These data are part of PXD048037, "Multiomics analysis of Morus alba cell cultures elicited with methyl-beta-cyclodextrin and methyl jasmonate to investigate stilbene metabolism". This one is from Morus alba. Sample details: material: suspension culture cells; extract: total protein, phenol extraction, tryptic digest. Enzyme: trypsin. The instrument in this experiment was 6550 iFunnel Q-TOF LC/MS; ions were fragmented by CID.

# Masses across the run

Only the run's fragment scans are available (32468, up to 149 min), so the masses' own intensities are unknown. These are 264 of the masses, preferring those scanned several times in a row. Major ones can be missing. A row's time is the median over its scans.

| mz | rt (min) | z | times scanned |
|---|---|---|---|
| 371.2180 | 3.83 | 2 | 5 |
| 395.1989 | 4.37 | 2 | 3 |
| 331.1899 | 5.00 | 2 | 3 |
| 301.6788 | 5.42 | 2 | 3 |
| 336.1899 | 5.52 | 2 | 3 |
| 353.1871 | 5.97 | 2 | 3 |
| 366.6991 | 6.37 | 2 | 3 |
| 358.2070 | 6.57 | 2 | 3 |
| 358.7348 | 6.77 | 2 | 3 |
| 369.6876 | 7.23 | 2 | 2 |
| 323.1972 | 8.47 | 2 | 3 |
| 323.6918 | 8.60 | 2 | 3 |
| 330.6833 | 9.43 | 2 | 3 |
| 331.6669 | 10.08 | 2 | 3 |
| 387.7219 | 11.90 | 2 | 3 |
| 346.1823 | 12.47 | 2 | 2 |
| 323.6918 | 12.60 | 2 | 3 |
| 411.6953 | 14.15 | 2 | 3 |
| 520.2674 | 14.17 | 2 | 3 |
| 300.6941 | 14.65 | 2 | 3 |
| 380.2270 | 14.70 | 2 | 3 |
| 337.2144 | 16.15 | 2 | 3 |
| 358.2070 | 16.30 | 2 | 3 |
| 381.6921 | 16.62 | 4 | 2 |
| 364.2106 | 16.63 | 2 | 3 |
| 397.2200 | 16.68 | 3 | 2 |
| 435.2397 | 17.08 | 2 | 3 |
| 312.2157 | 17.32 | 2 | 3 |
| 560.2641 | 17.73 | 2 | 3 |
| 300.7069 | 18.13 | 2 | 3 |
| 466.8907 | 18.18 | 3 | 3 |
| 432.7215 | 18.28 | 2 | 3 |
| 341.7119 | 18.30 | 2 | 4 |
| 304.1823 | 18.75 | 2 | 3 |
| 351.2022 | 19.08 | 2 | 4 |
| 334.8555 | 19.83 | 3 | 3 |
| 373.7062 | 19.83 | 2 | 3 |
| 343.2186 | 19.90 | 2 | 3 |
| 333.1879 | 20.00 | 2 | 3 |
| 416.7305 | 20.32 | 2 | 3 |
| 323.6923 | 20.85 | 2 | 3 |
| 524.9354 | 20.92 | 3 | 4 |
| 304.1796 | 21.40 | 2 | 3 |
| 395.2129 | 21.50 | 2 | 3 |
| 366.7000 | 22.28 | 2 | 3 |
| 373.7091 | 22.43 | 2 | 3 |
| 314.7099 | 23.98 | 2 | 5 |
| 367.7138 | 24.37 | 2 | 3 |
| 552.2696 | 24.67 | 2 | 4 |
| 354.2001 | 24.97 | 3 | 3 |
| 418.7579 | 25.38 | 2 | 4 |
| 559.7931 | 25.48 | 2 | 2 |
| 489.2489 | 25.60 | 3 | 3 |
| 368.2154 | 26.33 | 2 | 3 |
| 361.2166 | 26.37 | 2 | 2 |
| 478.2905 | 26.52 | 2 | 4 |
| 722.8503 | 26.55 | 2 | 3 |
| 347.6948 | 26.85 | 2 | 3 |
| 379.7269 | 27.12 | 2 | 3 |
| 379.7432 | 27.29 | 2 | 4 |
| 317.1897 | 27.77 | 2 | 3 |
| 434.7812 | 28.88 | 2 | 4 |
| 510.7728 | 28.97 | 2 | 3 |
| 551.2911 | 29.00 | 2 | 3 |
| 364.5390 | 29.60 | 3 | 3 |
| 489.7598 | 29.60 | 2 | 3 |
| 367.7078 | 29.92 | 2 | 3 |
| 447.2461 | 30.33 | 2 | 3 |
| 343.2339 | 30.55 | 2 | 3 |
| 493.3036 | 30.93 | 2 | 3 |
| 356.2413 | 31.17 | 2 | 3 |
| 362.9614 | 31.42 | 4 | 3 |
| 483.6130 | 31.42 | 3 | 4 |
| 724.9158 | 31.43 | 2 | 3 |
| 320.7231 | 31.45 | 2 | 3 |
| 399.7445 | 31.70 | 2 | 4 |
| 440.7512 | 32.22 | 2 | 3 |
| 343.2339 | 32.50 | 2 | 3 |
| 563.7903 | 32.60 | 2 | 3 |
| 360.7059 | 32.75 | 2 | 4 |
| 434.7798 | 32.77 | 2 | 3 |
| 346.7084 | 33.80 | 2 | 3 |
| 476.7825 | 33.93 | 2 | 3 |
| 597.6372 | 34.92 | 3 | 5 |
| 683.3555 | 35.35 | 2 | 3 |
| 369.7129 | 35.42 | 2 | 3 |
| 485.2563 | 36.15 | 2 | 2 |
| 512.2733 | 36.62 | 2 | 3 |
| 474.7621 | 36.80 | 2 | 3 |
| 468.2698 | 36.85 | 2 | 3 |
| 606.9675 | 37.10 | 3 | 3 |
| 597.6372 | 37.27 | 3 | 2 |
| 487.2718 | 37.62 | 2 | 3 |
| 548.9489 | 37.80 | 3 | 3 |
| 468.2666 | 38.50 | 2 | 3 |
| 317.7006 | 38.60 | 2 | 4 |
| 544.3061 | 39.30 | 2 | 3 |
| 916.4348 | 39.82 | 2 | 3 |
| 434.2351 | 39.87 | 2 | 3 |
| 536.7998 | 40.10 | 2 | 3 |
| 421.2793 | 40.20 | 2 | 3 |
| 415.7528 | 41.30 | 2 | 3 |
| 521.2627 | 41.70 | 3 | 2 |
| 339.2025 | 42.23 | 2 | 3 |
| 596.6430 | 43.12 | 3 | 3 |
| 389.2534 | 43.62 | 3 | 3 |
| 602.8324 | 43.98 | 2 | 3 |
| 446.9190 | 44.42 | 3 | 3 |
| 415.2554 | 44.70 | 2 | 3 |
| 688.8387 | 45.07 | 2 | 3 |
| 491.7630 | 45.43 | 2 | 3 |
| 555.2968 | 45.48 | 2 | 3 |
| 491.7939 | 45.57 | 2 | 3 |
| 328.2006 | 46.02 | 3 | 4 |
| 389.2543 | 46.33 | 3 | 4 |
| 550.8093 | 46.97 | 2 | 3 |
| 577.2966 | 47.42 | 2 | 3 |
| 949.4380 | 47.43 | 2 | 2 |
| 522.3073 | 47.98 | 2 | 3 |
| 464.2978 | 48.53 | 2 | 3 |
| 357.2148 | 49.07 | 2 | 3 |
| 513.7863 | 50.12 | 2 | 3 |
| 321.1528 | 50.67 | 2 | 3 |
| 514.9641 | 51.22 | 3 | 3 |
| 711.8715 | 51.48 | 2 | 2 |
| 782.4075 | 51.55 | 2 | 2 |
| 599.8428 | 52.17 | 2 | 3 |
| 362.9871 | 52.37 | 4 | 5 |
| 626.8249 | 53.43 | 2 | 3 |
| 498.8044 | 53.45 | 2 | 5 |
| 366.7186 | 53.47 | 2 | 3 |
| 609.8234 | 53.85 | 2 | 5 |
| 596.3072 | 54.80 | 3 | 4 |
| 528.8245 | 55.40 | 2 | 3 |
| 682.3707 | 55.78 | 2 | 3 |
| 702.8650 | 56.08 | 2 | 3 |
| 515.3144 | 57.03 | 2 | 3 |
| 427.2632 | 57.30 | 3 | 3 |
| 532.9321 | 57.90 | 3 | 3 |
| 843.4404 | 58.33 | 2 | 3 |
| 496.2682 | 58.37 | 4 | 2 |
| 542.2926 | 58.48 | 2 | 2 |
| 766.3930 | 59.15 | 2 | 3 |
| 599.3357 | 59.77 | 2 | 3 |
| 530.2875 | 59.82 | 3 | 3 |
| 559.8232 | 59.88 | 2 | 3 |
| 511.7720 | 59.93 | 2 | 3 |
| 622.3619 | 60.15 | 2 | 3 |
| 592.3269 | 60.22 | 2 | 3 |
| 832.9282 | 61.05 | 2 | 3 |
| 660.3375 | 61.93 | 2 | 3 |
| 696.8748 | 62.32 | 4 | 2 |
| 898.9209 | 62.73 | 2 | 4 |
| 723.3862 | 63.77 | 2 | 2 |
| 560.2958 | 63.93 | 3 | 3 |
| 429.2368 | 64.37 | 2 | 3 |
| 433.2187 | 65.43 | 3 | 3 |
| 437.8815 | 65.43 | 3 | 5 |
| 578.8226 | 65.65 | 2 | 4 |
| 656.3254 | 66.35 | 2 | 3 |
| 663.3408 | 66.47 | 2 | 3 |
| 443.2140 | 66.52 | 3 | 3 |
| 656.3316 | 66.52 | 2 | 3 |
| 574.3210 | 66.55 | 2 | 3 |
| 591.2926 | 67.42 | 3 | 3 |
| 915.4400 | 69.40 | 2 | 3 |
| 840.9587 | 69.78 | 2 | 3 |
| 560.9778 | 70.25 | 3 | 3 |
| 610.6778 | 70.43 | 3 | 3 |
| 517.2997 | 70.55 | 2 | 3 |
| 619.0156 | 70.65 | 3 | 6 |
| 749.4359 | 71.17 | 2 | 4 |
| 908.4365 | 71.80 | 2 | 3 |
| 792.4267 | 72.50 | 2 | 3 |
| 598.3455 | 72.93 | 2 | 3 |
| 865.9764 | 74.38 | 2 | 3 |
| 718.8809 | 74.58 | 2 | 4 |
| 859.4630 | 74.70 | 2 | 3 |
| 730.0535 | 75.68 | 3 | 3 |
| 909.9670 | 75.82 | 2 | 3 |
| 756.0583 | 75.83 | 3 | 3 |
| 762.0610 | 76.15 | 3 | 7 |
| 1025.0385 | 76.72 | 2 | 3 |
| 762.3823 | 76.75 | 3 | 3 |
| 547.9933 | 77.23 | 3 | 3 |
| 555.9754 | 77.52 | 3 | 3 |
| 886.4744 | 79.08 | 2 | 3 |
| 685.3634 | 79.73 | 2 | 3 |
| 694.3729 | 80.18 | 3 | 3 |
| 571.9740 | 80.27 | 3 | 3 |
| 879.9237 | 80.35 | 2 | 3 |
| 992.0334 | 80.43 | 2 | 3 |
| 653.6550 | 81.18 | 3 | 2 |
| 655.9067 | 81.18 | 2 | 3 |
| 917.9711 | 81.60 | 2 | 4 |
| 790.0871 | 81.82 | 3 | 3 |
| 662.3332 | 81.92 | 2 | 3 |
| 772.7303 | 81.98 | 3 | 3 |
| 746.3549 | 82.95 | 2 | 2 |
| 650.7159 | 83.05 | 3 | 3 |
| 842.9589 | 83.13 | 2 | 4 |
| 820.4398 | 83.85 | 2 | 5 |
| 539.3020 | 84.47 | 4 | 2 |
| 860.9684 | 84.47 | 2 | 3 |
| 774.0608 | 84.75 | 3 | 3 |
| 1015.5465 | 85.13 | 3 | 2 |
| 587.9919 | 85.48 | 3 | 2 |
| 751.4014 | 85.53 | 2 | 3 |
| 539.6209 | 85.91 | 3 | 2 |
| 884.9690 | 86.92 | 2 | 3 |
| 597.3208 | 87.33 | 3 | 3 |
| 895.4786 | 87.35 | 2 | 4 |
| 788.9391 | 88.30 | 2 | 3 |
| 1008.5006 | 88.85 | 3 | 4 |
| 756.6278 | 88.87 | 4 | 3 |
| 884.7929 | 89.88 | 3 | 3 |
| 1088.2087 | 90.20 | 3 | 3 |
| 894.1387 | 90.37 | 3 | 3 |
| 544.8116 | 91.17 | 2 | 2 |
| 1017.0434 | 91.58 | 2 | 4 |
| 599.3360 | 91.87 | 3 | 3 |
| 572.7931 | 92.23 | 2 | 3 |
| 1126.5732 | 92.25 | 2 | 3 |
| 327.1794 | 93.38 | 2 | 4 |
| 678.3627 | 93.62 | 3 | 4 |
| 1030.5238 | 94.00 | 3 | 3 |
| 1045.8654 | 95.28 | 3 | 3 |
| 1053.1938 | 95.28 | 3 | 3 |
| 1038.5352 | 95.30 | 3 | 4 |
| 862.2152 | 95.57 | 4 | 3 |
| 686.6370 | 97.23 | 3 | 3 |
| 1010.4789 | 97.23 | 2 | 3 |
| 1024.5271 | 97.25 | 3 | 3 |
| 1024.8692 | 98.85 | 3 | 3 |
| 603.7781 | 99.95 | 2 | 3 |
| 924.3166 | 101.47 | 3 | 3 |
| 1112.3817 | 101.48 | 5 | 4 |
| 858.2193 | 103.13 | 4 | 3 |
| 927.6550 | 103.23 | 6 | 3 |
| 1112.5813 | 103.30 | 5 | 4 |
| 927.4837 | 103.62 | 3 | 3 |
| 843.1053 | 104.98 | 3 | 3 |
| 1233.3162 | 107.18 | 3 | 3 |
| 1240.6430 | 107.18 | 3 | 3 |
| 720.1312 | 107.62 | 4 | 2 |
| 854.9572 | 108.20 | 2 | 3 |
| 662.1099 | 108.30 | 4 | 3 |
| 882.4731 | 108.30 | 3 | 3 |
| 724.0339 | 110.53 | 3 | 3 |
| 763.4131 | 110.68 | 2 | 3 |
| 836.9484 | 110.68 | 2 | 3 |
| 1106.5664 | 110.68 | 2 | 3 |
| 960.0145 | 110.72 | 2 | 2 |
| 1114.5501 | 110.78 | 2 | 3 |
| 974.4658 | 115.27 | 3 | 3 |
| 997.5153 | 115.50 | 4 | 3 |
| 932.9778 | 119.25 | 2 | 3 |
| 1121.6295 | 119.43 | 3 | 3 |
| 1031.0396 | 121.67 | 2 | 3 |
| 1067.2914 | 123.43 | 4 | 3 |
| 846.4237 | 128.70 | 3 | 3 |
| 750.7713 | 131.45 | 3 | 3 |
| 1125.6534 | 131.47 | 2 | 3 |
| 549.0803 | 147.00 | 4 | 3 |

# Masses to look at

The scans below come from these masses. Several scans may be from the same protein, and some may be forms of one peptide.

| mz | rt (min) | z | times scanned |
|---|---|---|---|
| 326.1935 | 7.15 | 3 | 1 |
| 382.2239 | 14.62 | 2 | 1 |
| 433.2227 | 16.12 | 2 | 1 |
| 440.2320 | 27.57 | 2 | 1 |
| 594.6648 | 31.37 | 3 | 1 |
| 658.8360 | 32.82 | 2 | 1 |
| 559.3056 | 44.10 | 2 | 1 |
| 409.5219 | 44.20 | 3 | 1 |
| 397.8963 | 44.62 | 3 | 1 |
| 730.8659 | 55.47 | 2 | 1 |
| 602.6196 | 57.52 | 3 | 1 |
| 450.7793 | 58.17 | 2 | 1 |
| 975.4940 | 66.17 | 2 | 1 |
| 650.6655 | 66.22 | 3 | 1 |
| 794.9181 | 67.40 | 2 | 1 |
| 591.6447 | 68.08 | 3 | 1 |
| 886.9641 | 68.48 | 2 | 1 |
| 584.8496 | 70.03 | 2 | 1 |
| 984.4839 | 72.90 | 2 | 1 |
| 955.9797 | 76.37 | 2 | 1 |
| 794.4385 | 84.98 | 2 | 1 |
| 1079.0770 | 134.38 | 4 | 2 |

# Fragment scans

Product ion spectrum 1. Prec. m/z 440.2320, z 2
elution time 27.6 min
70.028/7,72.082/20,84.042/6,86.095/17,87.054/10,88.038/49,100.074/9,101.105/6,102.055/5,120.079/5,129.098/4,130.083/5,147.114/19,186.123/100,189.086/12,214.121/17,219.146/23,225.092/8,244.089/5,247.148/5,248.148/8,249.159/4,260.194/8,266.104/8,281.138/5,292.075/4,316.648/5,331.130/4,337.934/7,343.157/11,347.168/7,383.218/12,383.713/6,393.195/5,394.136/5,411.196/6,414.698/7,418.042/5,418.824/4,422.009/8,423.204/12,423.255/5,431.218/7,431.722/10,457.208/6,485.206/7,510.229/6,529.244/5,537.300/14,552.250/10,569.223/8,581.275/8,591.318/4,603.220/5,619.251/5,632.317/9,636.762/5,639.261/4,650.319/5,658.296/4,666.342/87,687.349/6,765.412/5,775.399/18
Ion assignments:
mz,ion
72.082,imm V
86.095,imm L/I
87.054,a1+
101.105,imm K
102.055,imm E
147.114,y1+
186.123,a2+
214.121,b2+
244.089,int. EN
260.194,y2+
343.157,b3+
383.218,y6++
423.255,y3+
431.722,precursor-NH3++
457.208,b4+
537.300,y4+
666.342,y5+
765.412,y6+
Peptide call: NVENYIK (99%)
Protein: pantetheine-phosphate adenylyltransferase (L484_014601, W9QYS2, Morus notabilis)

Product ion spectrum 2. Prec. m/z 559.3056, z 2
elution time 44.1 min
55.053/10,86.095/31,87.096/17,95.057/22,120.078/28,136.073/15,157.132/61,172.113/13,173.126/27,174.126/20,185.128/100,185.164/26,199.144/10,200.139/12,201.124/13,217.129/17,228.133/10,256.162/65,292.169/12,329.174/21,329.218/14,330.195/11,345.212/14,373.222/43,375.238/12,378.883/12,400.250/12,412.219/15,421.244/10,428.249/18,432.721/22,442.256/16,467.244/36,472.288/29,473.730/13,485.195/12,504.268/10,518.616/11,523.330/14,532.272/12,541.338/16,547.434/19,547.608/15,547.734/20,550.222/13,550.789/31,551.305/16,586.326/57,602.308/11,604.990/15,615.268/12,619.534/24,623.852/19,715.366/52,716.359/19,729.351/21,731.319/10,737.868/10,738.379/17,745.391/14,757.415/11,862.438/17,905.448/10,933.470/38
Ion assignments:
mz,ion
86.095,imm L/I
120.078,imm F
157.132,a2+
185.128,b2+
256.162,b3+
373.222,y3+
412.219,int. NVPT
467.244,y8++
472.288,y4+
532.272,b5+
550.789,precursor-NH3++
586.326,y5+
715.366,y6+
745.391,b7+
862.438,y7+
933.470,y8+
Peptide call: ALAFENVPTR (99%)
Protein: Branched-chain-amino-acid aminotransferase-like protein 2 (L484_020649, W9S953, Morus notabilis)

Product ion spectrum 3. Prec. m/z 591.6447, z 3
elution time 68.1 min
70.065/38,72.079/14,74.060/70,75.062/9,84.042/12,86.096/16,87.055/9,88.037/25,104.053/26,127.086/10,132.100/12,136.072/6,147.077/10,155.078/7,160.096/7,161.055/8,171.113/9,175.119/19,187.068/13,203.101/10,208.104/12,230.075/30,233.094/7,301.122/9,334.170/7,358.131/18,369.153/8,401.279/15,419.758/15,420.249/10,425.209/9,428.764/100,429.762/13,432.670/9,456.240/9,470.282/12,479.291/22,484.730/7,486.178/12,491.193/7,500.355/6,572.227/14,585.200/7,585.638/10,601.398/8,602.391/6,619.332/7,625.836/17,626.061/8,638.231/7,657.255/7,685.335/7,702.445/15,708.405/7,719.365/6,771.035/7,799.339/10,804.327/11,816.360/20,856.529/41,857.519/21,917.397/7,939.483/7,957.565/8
Ion assignments:
mz,ion
70.065,imm P
72.079,imm V
74.060,imm T
75.062,imm T isotope
86.096,imm L/I
87.055,a1+
88.037,imm D
104.053,imm M
175.119,y1+
203.101,int. TT
230.075,b2+
233.094,int. MT
358.131,b3+
401.279,y3+
419.758,y8-H2O++
420.249,y8-NH3++
428.764,y8++
456.240,int. QVDI
470.282,y9-H2O++
479.291,y9++
500.355,y4+
572.227,b5+
585.638,precursor-H2O+++
601.398,y5+
702.445,y6+
708.405,y13++
799.339,b7-NH3+
816.360,b7+
856.529,y8+
917.397,b8+
957.565,y9+
Peptide call: NDQVDIMTPGTTVILR (99%)
Protein: Single-stranded DNA binding protein Ssb-like OB fold domain-containing protein (L484_001332, W9RPM9, Morus notabilis)

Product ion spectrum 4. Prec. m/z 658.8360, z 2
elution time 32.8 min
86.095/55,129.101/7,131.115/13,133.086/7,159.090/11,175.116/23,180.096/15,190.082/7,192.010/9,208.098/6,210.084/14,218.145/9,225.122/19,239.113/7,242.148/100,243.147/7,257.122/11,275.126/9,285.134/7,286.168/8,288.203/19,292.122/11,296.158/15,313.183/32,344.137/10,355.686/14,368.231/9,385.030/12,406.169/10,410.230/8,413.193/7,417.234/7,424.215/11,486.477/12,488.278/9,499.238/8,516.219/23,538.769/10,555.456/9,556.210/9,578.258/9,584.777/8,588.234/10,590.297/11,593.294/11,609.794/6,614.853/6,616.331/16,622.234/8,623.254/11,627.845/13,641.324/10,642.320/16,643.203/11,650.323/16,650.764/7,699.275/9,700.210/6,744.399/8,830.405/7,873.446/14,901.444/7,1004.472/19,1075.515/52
Ion assignments:
mz,ion
86.095,imm L/I
175.116,y1+
225.122,b2-NH3+
242.148,b2+
257.122,int. QQ
288.203,y2+
296.158,b3-NH3+
313.183,b3+
488.278,y4+
593.294,y10-H2O++
616.331,y5+
650.323,precursor-NH3++
744.399,y6+
873.446,y7+
1004.472,y8+
1075.515,y9+
Peptide call: LQAMEQQAELR (99%)
Protein: Transcription factor VIP1 (L484_017885, W9S077, Morus notabilis)

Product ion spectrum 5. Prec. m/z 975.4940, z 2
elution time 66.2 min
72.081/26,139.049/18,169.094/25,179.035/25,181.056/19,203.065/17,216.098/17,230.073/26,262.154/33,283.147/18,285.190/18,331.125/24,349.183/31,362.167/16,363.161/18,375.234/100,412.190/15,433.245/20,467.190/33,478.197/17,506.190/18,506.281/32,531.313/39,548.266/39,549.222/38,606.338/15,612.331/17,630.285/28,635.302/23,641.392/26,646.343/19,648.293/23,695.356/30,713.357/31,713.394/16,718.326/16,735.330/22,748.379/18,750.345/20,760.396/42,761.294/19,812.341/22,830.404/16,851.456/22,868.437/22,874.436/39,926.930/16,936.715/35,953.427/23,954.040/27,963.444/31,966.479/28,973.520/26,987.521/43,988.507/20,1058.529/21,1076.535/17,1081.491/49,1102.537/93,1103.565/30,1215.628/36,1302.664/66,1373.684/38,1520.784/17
Ion assignments:
mz,ion
72.081,imm V
203.065,int. DS
216.098,int. SQ
262.154,y2+
331.125,int. DSQ
375.234,y3+
412.190,b4-H2O+
630.285,b6-H2O+
646.343,y6+
648.293,b6+
735.330,b7+
760.396,y7+
830.404,b8-H2O+
868.437,y16++
874.436,y8+
963.444,b9+
966.479,precursor-H2O++
987.521,y9+
1058.529,b10-H2O+
1076.535,b10+
1102.537,y10+
1215.628,y11+
1302.664,y12+
1373.684,y13+
1520.784,y14+
Peptide call: VDSQFASLDLNNDGVLSR (90%)
Protein: EF-hand domain-containing protein (L484_002674, W9RFZ5, Morus notabilis)

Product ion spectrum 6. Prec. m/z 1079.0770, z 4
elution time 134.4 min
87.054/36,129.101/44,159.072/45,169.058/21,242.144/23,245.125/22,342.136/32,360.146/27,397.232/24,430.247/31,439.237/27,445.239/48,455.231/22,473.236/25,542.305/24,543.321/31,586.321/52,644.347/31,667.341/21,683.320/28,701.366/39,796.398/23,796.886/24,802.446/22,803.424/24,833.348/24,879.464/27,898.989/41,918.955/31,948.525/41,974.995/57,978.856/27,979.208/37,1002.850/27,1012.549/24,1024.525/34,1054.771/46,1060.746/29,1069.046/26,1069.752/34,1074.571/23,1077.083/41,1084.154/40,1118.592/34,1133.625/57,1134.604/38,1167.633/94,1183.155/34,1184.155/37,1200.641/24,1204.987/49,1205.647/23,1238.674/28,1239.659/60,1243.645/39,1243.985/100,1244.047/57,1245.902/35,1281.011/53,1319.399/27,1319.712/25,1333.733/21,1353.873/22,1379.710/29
Ion assignments: no ion series assigned
Peptide call: none found

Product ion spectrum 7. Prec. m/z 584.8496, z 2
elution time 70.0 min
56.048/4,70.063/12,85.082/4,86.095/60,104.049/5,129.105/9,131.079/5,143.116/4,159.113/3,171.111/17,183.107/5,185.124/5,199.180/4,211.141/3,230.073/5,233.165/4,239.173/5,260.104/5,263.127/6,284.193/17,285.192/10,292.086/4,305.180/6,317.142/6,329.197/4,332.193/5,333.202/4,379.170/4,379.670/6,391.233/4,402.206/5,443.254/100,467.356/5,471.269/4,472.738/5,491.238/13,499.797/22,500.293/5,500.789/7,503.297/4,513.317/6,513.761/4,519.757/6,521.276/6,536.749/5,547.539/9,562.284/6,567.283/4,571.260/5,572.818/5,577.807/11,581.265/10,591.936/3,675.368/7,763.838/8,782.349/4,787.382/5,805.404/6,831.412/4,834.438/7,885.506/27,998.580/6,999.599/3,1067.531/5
Ion assignments:
mz,ion
70.063,imm P
86.095,imm L/I
143.116,a2+
171.111,b2+
211.141,int. LP
284.193,b3+
305.180,y3+
443.254,y9++
491.238,y5+
499.797,y10++
562.284,y6+
675.368,y7+
885.506,y9+
998.580,y10+
Peptide call: GLLPLLAEGSAK (99%)
Protein: Pyruvate kinase (L484_023055, W9RLI9, Morus notabilis)

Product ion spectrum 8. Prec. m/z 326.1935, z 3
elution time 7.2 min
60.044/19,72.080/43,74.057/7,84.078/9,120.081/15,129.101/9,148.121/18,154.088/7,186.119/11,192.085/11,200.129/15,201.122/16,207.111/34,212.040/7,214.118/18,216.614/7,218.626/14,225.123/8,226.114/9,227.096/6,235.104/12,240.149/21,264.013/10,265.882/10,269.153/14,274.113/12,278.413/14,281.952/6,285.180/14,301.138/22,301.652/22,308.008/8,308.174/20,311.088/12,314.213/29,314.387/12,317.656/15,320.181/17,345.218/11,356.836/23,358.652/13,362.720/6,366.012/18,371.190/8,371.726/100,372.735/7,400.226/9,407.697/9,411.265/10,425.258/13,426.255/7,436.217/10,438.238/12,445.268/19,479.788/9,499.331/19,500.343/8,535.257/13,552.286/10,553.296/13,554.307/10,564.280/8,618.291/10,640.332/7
Ion assignments:
mz,ion
60.044,a1+
72.080,imm V
84.078,imm K-NH3
120.081,imm F
207.111,a2+
235.104,b2+
314.213,y5++
320.181,precursor-H2O+++
362.720,y6-H2O++
371.726,y6++
445.268,y7++
499.331,y4+
Peptide call: SFDKPVKR (85%)
Protein: procollagen-proline 4-dioxygenase (L484_010487, W9RBH2, Morus notabilis)

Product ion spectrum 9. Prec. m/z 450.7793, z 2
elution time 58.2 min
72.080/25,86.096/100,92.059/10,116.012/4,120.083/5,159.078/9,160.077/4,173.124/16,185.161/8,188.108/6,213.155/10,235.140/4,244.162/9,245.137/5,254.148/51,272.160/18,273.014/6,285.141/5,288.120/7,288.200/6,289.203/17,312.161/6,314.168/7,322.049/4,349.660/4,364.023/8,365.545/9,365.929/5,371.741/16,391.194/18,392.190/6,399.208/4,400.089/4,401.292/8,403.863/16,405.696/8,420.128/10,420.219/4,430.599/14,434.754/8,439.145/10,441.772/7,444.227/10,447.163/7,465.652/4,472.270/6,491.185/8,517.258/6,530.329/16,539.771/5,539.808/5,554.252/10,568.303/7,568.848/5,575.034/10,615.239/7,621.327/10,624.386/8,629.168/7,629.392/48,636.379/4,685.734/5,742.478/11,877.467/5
Ion assignments:
mz,ion
72.080,imm V
86.096,imm L/I
159.078,b2+
244.162,a3+
254.148,b3-H2O+
272.160,b3+
288.200,y2+
371.741,y6++
401.292,y3+
441.772,precursor-H2O++
530.329,y4+
629.392,y5+
742.478,y6+
Peptide call: ASIVELIR (95%)
Protein: ATP synthase protein MI25 (atp4, A0A411GRY6, Morus notabilis)

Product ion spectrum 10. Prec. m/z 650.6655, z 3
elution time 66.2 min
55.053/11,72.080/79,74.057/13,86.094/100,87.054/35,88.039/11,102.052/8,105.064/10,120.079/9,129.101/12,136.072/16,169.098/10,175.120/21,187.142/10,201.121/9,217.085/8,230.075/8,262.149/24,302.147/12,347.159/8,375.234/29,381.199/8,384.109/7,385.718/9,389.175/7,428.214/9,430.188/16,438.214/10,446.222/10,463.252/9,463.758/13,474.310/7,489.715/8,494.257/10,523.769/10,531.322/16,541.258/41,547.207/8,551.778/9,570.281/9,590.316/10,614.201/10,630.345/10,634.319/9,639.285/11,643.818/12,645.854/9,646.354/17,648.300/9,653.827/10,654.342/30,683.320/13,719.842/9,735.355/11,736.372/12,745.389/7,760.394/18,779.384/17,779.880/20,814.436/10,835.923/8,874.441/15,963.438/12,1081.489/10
The same neutral mass as scan 5, in a different charge state and at about the same time. The peaks in common include scan 5's b6+, b9+, y2+, y3+, y6+, y7+ and y8+.
Ion assignments:
mz,ion
72.080,imm V
86.094,imm L/I
87.054,imm N
88.039,imm D
120.079,imm F
175.120,y1+
230.075,int. ND
262.149,y2+
375.234,y3+
430.188,b4+
474.310,y4+
494.257,y9++
531.322,y5+
551.778,y10++
646.354,y6+
648.300,b6+
760.394,y7+
874.441,y8+
963.438,b9+
Peptide call: VDSQFASLDLNNDGVLSR (90%)
Protein: EF-hand domain-containing protein (L484_002674, W9RFZ5, Morus notabilis)

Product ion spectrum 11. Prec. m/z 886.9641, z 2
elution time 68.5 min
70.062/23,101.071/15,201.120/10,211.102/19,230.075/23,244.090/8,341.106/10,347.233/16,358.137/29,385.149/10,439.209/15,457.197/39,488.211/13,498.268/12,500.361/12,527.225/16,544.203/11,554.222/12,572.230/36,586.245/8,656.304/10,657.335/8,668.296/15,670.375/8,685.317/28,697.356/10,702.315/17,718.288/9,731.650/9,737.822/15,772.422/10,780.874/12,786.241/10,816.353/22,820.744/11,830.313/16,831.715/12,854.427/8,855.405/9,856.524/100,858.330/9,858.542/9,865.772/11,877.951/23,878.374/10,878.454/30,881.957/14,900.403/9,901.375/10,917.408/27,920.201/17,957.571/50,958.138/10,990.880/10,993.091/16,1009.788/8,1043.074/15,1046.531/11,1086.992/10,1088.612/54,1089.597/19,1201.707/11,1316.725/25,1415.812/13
Same neutral mass as scan 3, in a different charge state and at about the same time. Shared peaks include that scan's b2+, b3+, b5+, b7+, b8+, y4+, y8+ and y9+.
Ion assignments:
mz,ion
70.062,imm P
101.071,imm Q
230.075,b2+
244.090,int. DQ
341.106,b3-NH3+
358.137,b3+
457.197,b4+
500.361,y4+
554.222,b5-H2O+
572.230,b5+
668.296,b6-NH3+
685.317,b6+
772.422,y14++
816.353,b7+
856.524,y8+
877.951,precursor-H2O++
878.454,precursor-NH3++
917.408,b8+
957.571,y9+
1088.612,y10+
1201.707,y11+
1316.725,y12+
1415.812,y13+
Peptide call: NDQVDIMTPGTTVILR (99%)
Protein: Single-stranded DNA binding protein Ssb-like OB fold domain-containing protein (L484_001332, W9RPM9, Morus notabilis)

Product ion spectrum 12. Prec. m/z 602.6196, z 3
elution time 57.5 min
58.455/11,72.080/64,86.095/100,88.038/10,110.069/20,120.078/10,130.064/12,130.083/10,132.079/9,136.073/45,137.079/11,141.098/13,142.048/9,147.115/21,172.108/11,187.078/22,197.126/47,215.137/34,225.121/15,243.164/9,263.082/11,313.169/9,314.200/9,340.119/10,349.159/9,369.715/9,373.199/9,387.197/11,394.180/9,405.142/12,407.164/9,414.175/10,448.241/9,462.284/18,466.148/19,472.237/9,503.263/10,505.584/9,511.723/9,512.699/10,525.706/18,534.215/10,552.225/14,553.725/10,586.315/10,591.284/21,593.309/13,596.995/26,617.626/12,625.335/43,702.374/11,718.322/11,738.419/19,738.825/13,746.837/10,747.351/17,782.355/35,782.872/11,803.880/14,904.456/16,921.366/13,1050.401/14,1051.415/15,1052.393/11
Ion assignments:
mz,ion
86.095,imm L/I
88.038,imm D
110.069,imm H
136.073,imm Y
147.115,y1+
215.137,a2+
225.121,b2-H2O+
313.169,y5++
369.715,y6++
462.284,y4+
525.706,b10-H2O++
625.335,y5+
718.322,y12++
738.419,y6+
746.837,y13++
782.355,y14++
921.366,b9-H2O+
1050.401,b10-H2O+
1051.415,b10-NH3+
Peptide call: EIAGNHSDDEIYAMLK (90%)
Protein: GBF-interacting protein 1 N-terminal domain-containing protein (L484_004857, W9QMQ8, Morus notabilis)

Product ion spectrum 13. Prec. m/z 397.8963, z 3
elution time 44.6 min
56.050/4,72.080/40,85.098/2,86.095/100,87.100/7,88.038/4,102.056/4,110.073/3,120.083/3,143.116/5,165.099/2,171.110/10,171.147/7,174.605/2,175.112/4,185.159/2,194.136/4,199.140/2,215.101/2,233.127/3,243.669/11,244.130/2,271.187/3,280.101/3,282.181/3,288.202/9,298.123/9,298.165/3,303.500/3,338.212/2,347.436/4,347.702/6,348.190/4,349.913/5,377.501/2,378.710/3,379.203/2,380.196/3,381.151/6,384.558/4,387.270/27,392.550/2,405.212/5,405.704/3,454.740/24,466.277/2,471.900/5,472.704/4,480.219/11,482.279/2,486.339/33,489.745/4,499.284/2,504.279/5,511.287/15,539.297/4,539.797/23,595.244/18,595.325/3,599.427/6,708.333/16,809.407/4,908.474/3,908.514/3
Ion assignments:
mz,ion
72.080,imm V
86.095,imm L/I
88.038,imm D
102.056,imm E
143.116,a2+
171.110,b2+
215.101,int. VD
298.165,y4++
303.500,y7+++
347.702,y5++
405.212,y6++
454.740,y7++
466.277,y3+
511.287,y8++
539.797,y9++
595.325,y4+
809.407,y6+
908.474,y7+
Peptide call: LGIVDVEYKR (99%)
Protein: Expansin-like A1 (L484_014354, W9RTP1, Morus notabilis)

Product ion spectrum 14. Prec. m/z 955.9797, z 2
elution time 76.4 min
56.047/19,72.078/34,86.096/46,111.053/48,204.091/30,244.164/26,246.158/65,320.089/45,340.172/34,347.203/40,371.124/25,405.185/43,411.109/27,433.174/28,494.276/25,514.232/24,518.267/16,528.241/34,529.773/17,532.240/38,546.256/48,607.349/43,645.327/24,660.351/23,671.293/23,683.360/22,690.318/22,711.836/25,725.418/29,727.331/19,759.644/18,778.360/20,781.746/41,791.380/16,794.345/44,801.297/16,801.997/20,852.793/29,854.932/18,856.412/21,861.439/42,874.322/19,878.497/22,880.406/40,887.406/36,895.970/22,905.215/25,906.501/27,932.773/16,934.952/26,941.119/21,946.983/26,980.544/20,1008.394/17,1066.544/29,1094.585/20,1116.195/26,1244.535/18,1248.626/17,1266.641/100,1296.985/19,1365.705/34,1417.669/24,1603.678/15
Ion assignments:
mz,ion
72.078,imm V
86.096,imm L/I
246.158,y2+
320.089,int. SEC
347.203,y3+
433.174,b4+
494.276,y4+
518.267,a5+
528.241,b5-H2O+
546.256,b5+
607.349,y5+
645.327,b6+
683.360,y13++
878.497,y8+
946.983,precursor-H2O++
1094.585,y10+
1248.626,y12-H2O+
1266.641,y12+
1365.705,y13+
1417.669,b14+
Peptide call: ISECLVGDDTGTILFTAR (99%)
Protein: Single-stranded DNA binding protein Ssb-like OB fold domain-containing protein (L484_001332, W9RPM9, Morus notabilis)

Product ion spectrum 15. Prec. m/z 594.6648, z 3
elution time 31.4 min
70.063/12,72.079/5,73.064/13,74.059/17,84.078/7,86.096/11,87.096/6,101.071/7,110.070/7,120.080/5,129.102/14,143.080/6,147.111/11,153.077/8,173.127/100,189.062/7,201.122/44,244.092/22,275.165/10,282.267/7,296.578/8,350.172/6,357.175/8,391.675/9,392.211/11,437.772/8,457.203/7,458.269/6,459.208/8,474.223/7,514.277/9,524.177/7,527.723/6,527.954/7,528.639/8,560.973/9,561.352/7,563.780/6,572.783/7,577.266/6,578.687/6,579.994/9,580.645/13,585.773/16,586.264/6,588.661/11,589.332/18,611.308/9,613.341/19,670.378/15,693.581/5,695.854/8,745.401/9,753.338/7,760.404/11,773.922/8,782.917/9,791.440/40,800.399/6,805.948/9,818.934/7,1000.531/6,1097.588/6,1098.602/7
Ion assignments:
mz,ion
70.063,imm P
72.079,imm V
74.059,y1++
86.096,imm L/I
101.071,imm Q
110.070,imm H
129.102,y1-H2O+
147.111,y1+
173.127,a2+
201.122,b2+
244.092,int. DQ
357.175,int. DQL
514.277,b10++
527.954,y15+++
560.973,y16+++
561.352,y5+
588.661,precursor-H2O+++
611.308,b12++
613.341,y12++
782.917,y15-NH3++
1000.531,y10+
1097.588,y11+
Peptide call: TVDQLKPGTSGHTLTVK (90%)
Protein: Single-stranded DNA binding protein Ssb-like OB fold domain-containing protein (L484_001332, W9RPM9, Morus notabilis)

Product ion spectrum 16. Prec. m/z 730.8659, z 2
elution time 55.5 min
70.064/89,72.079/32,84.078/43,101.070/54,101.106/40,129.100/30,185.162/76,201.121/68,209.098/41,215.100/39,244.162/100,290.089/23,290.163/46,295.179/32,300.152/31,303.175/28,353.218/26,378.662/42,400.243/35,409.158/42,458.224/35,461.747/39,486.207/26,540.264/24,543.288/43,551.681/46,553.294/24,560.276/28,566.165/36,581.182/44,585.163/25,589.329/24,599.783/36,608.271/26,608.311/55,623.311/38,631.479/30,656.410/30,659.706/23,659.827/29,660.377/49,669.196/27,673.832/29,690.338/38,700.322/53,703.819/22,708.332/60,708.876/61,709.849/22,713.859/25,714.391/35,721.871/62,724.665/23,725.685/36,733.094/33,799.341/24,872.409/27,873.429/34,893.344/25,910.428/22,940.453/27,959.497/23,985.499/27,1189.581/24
Ion assignments:
mz,ion
101.070,imm Q
201.121,b2+
303.175,y2+
458.224,b5-H2O+
608.311,y5+
872.409,y7+
940.453,b9+
985.499,y8+
Peptide call: SLSTSLTYSFAQR (90%)
Protein: Branched-chain-amino-acid aminotransferase-like protein 2 (L484_020649, W9S953, Morus notabilis)

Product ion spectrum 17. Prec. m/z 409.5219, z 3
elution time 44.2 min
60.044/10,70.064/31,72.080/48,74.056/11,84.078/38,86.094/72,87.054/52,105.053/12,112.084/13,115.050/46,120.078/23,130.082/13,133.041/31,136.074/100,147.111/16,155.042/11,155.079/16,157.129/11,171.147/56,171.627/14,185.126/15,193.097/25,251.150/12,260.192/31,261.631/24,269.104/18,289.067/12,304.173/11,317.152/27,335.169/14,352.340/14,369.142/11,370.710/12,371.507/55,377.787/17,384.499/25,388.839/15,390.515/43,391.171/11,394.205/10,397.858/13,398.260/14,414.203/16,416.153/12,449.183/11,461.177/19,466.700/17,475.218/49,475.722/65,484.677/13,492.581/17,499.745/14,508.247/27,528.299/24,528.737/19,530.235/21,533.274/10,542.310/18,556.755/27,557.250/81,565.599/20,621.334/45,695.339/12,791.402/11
Ion assignments:
mz,ion
86.094,imm L/I
87.054,a2+
115.050,b2+
120.078,imm F
133.041,imm C(cam)
136.074,imm Y
147.111,y1+
260.192,y2+
466.700,y7-NH3++
475.218,y7++
528.299,y4+
556.755,y8++
Peptide call: GGYC(cam)NFMHLK (95%)
Protein: Splicing factor U2af small subunit B (L484_003564, W9R317, Morus notabilis)

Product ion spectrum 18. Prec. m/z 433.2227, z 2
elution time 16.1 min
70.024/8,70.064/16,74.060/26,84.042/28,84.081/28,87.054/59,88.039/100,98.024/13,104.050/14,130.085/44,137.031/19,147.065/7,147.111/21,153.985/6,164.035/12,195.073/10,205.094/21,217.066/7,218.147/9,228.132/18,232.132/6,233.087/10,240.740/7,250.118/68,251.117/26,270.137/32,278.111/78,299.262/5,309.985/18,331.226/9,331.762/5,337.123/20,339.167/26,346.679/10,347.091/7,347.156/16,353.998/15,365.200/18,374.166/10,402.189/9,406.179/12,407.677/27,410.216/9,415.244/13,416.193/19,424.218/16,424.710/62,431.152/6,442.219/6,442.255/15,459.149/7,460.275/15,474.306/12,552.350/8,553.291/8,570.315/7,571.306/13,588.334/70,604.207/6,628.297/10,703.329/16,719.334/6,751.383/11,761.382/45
Ion assignments:
mz,ion
84.081,imm K-NH3
87.054,a1+
130.085,y1-NH3+
147.111,y1+
218.147,y2+
250.118,a2+
278.111,b2+
406.179,b3+
424.218,precursor-H2O++
424.710,precursor-NH3++
460.275,y4+
570.315,y5-H2O+
571.306,y5-NH3+
588.334,y5+
719.334,b6+
Peptide call: NYQELAK (90%)
Protein: 5-formyltetrahydrofolate cyclo-ligase (L484_008940, W9QDX8, Morus notabilis)

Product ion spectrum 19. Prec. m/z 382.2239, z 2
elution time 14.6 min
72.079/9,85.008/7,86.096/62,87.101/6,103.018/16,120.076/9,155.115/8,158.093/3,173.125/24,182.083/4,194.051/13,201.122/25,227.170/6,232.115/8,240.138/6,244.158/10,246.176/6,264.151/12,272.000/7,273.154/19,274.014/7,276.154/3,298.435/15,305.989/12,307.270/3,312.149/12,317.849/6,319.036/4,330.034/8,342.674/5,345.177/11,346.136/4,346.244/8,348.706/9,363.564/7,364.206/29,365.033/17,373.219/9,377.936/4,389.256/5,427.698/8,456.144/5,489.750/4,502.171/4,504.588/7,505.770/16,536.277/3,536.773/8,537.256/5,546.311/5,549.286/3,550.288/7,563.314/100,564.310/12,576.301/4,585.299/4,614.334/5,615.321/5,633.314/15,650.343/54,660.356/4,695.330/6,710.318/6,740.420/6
Ion assignments:
mz,ion
86.096,imm L/I
87.101,imm L/I isotope
158.093,y1-NH3+
173.125,a2+
201.122,b2+
273.154,y5-H2O++
373.219,precursor-H2O++
389.256,y3+
563.314,y5+
633.314,y6-NH3+
650.343,y6+
Peptide call: LSSSTLR (50%)
Protein: pantetheine-phosphate adenylyltransferase (L484_014601, W9QYS2, Morus notabilis), if the peptide is right

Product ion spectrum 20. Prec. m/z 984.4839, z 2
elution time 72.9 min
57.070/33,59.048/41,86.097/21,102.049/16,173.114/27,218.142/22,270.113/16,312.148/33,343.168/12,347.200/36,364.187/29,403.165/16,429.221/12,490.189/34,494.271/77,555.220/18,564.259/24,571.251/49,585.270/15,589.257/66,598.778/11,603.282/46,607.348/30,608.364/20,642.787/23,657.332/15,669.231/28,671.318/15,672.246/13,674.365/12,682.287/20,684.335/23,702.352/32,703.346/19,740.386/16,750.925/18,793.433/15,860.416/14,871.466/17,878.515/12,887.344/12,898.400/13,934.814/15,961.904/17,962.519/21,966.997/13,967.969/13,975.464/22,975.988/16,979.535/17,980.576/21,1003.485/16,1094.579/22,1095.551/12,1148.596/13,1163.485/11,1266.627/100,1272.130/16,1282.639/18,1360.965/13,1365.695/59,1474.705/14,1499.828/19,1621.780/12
Relative to scan 14, the neutral mass is about 57.01 Da heavier. Shared peaks include scan 14's y3+, y4+, y5+, y8+, y10+, y12+ and y13+. Moved by the same mass: that scan's b4+ to 490.189, b6+ to 702.352, b14+ to 1474.705.
Ion assignments:
mz,ion
86.097,imm L/I
347.200,y3+
403.165,int. EC(cam)L
490.189,b4+
494.271,y4+
585.270,b5-H2O+
603.282,b5+
607.348,y5+
684.335,b6-H2O+
702.352,b6+
878.515,y8+
962.519,y9-NH3+
975.988,precursor-NH3++
1094.579,y10+
1266.627,y12+
1365.695,y13+
1474.705,b14+
1621.780,b15+
Peptide call: ISEC(cam)LVGDDTGTILFTAR (90%)
Protein: Single-stranded DNA binding protein Ssb-like OB fold domain-containing protein (L484_001332, W9RPM9, Morus notabilis)

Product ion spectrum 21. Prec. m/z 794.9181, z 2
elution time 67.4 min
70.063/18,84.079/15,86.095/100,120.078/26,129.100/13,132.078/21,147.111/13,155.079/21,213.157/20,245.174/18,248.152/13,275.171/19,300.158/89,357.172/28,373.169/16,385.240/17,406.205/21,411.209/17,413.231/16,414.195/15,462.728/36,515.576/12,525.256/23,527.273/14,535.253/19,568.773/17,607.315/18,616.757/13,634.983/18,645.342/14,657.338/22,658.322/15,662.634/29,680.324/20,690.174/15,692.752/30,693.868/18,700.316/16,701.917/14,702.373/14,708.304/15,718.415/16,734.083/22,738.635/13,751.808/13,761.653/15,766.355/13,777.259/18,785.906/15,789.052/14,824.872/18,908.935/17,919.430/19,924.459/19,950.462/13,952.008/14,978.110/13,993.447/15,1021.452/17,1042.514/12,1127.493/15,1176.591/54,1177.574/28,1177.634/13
Ion assignments:
mz,ion
86.095,imm L/I
147.111,y1+
275.171,y2+
300.158,b3+
373.169,int. GSDI
406.205,y3+
527.273,b6+
535.253,y4+
645.342,y12++
785.906,precursor-H2O++
1176.591,y11+
Peptide call: GELIGGSDIVLEMQK (99%)
Protein: Monothiol glutaredoxin-S17 (L484_014530, W9S710, Morus notabilis)

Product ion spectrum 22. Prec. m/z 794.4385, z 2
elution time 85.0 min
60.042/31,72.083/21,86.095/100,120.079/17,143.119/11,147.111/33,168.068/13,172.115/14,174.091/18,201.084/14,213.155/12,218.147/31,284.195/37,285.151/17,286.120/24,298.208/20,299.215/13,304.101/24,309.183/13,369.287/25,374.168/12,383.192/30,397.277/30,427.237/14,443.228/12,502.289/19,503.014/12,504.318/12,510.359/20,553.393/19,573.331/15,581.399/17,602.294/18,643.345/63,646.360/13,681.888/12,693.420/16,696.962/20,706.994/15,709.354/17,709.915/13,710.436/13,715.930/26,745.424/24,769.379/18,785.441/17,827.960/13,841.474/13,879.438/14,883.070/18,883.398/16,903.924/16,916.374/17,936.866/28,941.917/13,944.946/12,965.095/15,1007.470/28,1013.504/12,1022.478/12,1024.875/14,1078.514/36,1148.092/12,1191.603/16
Ion assignments:
mz,ion
86.095,imm L/I
143.119,a2+
147.111,y1+
218.147,y2+
284.195,b3+
285.151,int. GNL
298.208,int. LLA
397.277,b4+
502.289,y5+
510.359,b5+
573.331,y6+
581.399,b6+
643.345,y7-NH3+
710.436,b7+
785.441,precursor-H2O++
841.474,b8+
1007.470,y10+
1078.514,y11+
1191.603,y12+
Peptide call: GLLLLAEMSSAGNLAK (90%)
Protein: Uridine 5'-monophosphate synthase (L484_023950, W9R0N2, Morus notabilis)

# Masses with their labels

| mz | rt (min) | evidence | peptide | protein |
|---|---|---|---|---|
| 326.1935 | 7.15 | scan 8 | SFDKPVKR | procollagen-proline 4-dioxygenase (W9RBH2) |
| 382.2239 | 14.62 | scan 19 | LSSSTLR (uncertain) | pantetheine-phosphate adenylyltransferase (W9QYS2), if the peptide is right |
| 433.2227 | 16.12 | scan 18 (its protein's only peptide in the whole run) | NYQELAK | 5-formyltetrahydrofolate cyclo-ligase (W9QDX8) (rests on one peptide) |
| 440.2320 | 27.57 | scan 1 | NVENYIK | pantetheine-phosphate adenylyltransferase (W9QYS2) |
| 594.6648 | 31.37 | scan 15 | TVDQLKPGTSGHTLTVK | Single-stranded DNA binding protein Ssb-like OB fold domain-containing protein (W9RPM9) |
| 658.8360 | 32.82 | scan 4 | LQAMEQQAELR | Transcription factor VIP1 (W9S077) |
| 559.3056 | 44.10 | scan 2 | ALAFENVPTR | Branched-chain-amino-acid aminotransferase-like protein 2 (W9S953) |
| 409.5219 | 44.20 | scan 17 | GGYC(cam)NFMHLK | Splicing factor U2af small subunit B (W9R317) |
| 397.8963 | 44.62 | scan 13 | LGIVDVEYKR | Expansin-like A1 (W9RTP1) |
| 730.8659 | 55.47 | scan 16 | SLSTSLTYSFAQR | Branched-chain-amino-acid aminotransferase-like protein 2 (W9S953) |
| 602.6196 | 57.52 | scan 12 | EIAGNHSDDEIYAMLK | GBF-interacting protein 1 N-terminal domain-containing protein (W9QMQ8) |
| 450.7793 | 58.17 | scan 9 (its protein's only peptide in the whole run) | ASIVELIR | atp4 (rests on one peptide) |
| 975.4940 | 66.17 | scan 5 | VDSQFASLDLNNDGVLSR | EF-hand domain-containing protein (W9RFZ5) |
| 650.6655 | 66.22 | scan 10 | VDSQFASLDLNNDGVLSR | EF-hand domain-containing protein (W9RFZ5) |
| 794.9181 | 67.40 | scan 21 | GELIGGSDIVLEMQK | Monothiol glutaredoxin-S17 (W9S710) |
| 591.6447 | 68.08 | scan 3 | NDQVDIMTPGTTVILR | Single-stranded DNA binding protein Ssb-like OB fold domain-containing protein (W9RPM9) |
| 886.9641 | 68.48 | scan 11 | NDQVDIMTPGTTVILR | Single-stranded DNA binding protein Ssb-like OB fold domain-containing protein (W9RPM9) |
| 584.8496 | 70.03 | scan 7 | GLLPLLAEGSAK | Pyruvate kinase (W9RLI9) |
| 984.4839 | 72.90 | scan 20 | ISEC(cam)LVGDDTGTILFTAR | Single-stranded DNA binding protein Ssb-like OB fold domain-containing protein (W9RPM9) |
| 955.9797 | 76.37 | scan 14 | ISECLVGDDTGTILFTAR | Single-stranded DNA binding protein Ssb-like OB fold domain-containing protein (W9RPM9) |
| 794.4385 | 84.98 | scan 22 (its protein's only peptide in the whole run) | GLLLLAEMSSAGNLAK | Uridine 5'-monophosphate synthase (W9R0N2) (rests on one peptide) |
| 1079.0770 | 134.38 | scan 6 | unknown | - |

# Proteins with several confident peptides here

- Scans 2 and 16: 2 peptides of Branched-chain-amino-acid aminotransferase-like protein 2 (L484_020649, W9S953, Morus notabilis). These scans cover residues 22-34 and 325-334 of its 600 residues.
- Scans 3, 11, 14, 15 and 20: 3 peptides of Single-stranded DNA binding protein Ssb-like OB fold domain-containing protein (L484_001332, W9RPM9, Morus notabilis). These scans cover residues 22-38 and 69-102 of its 151 residues.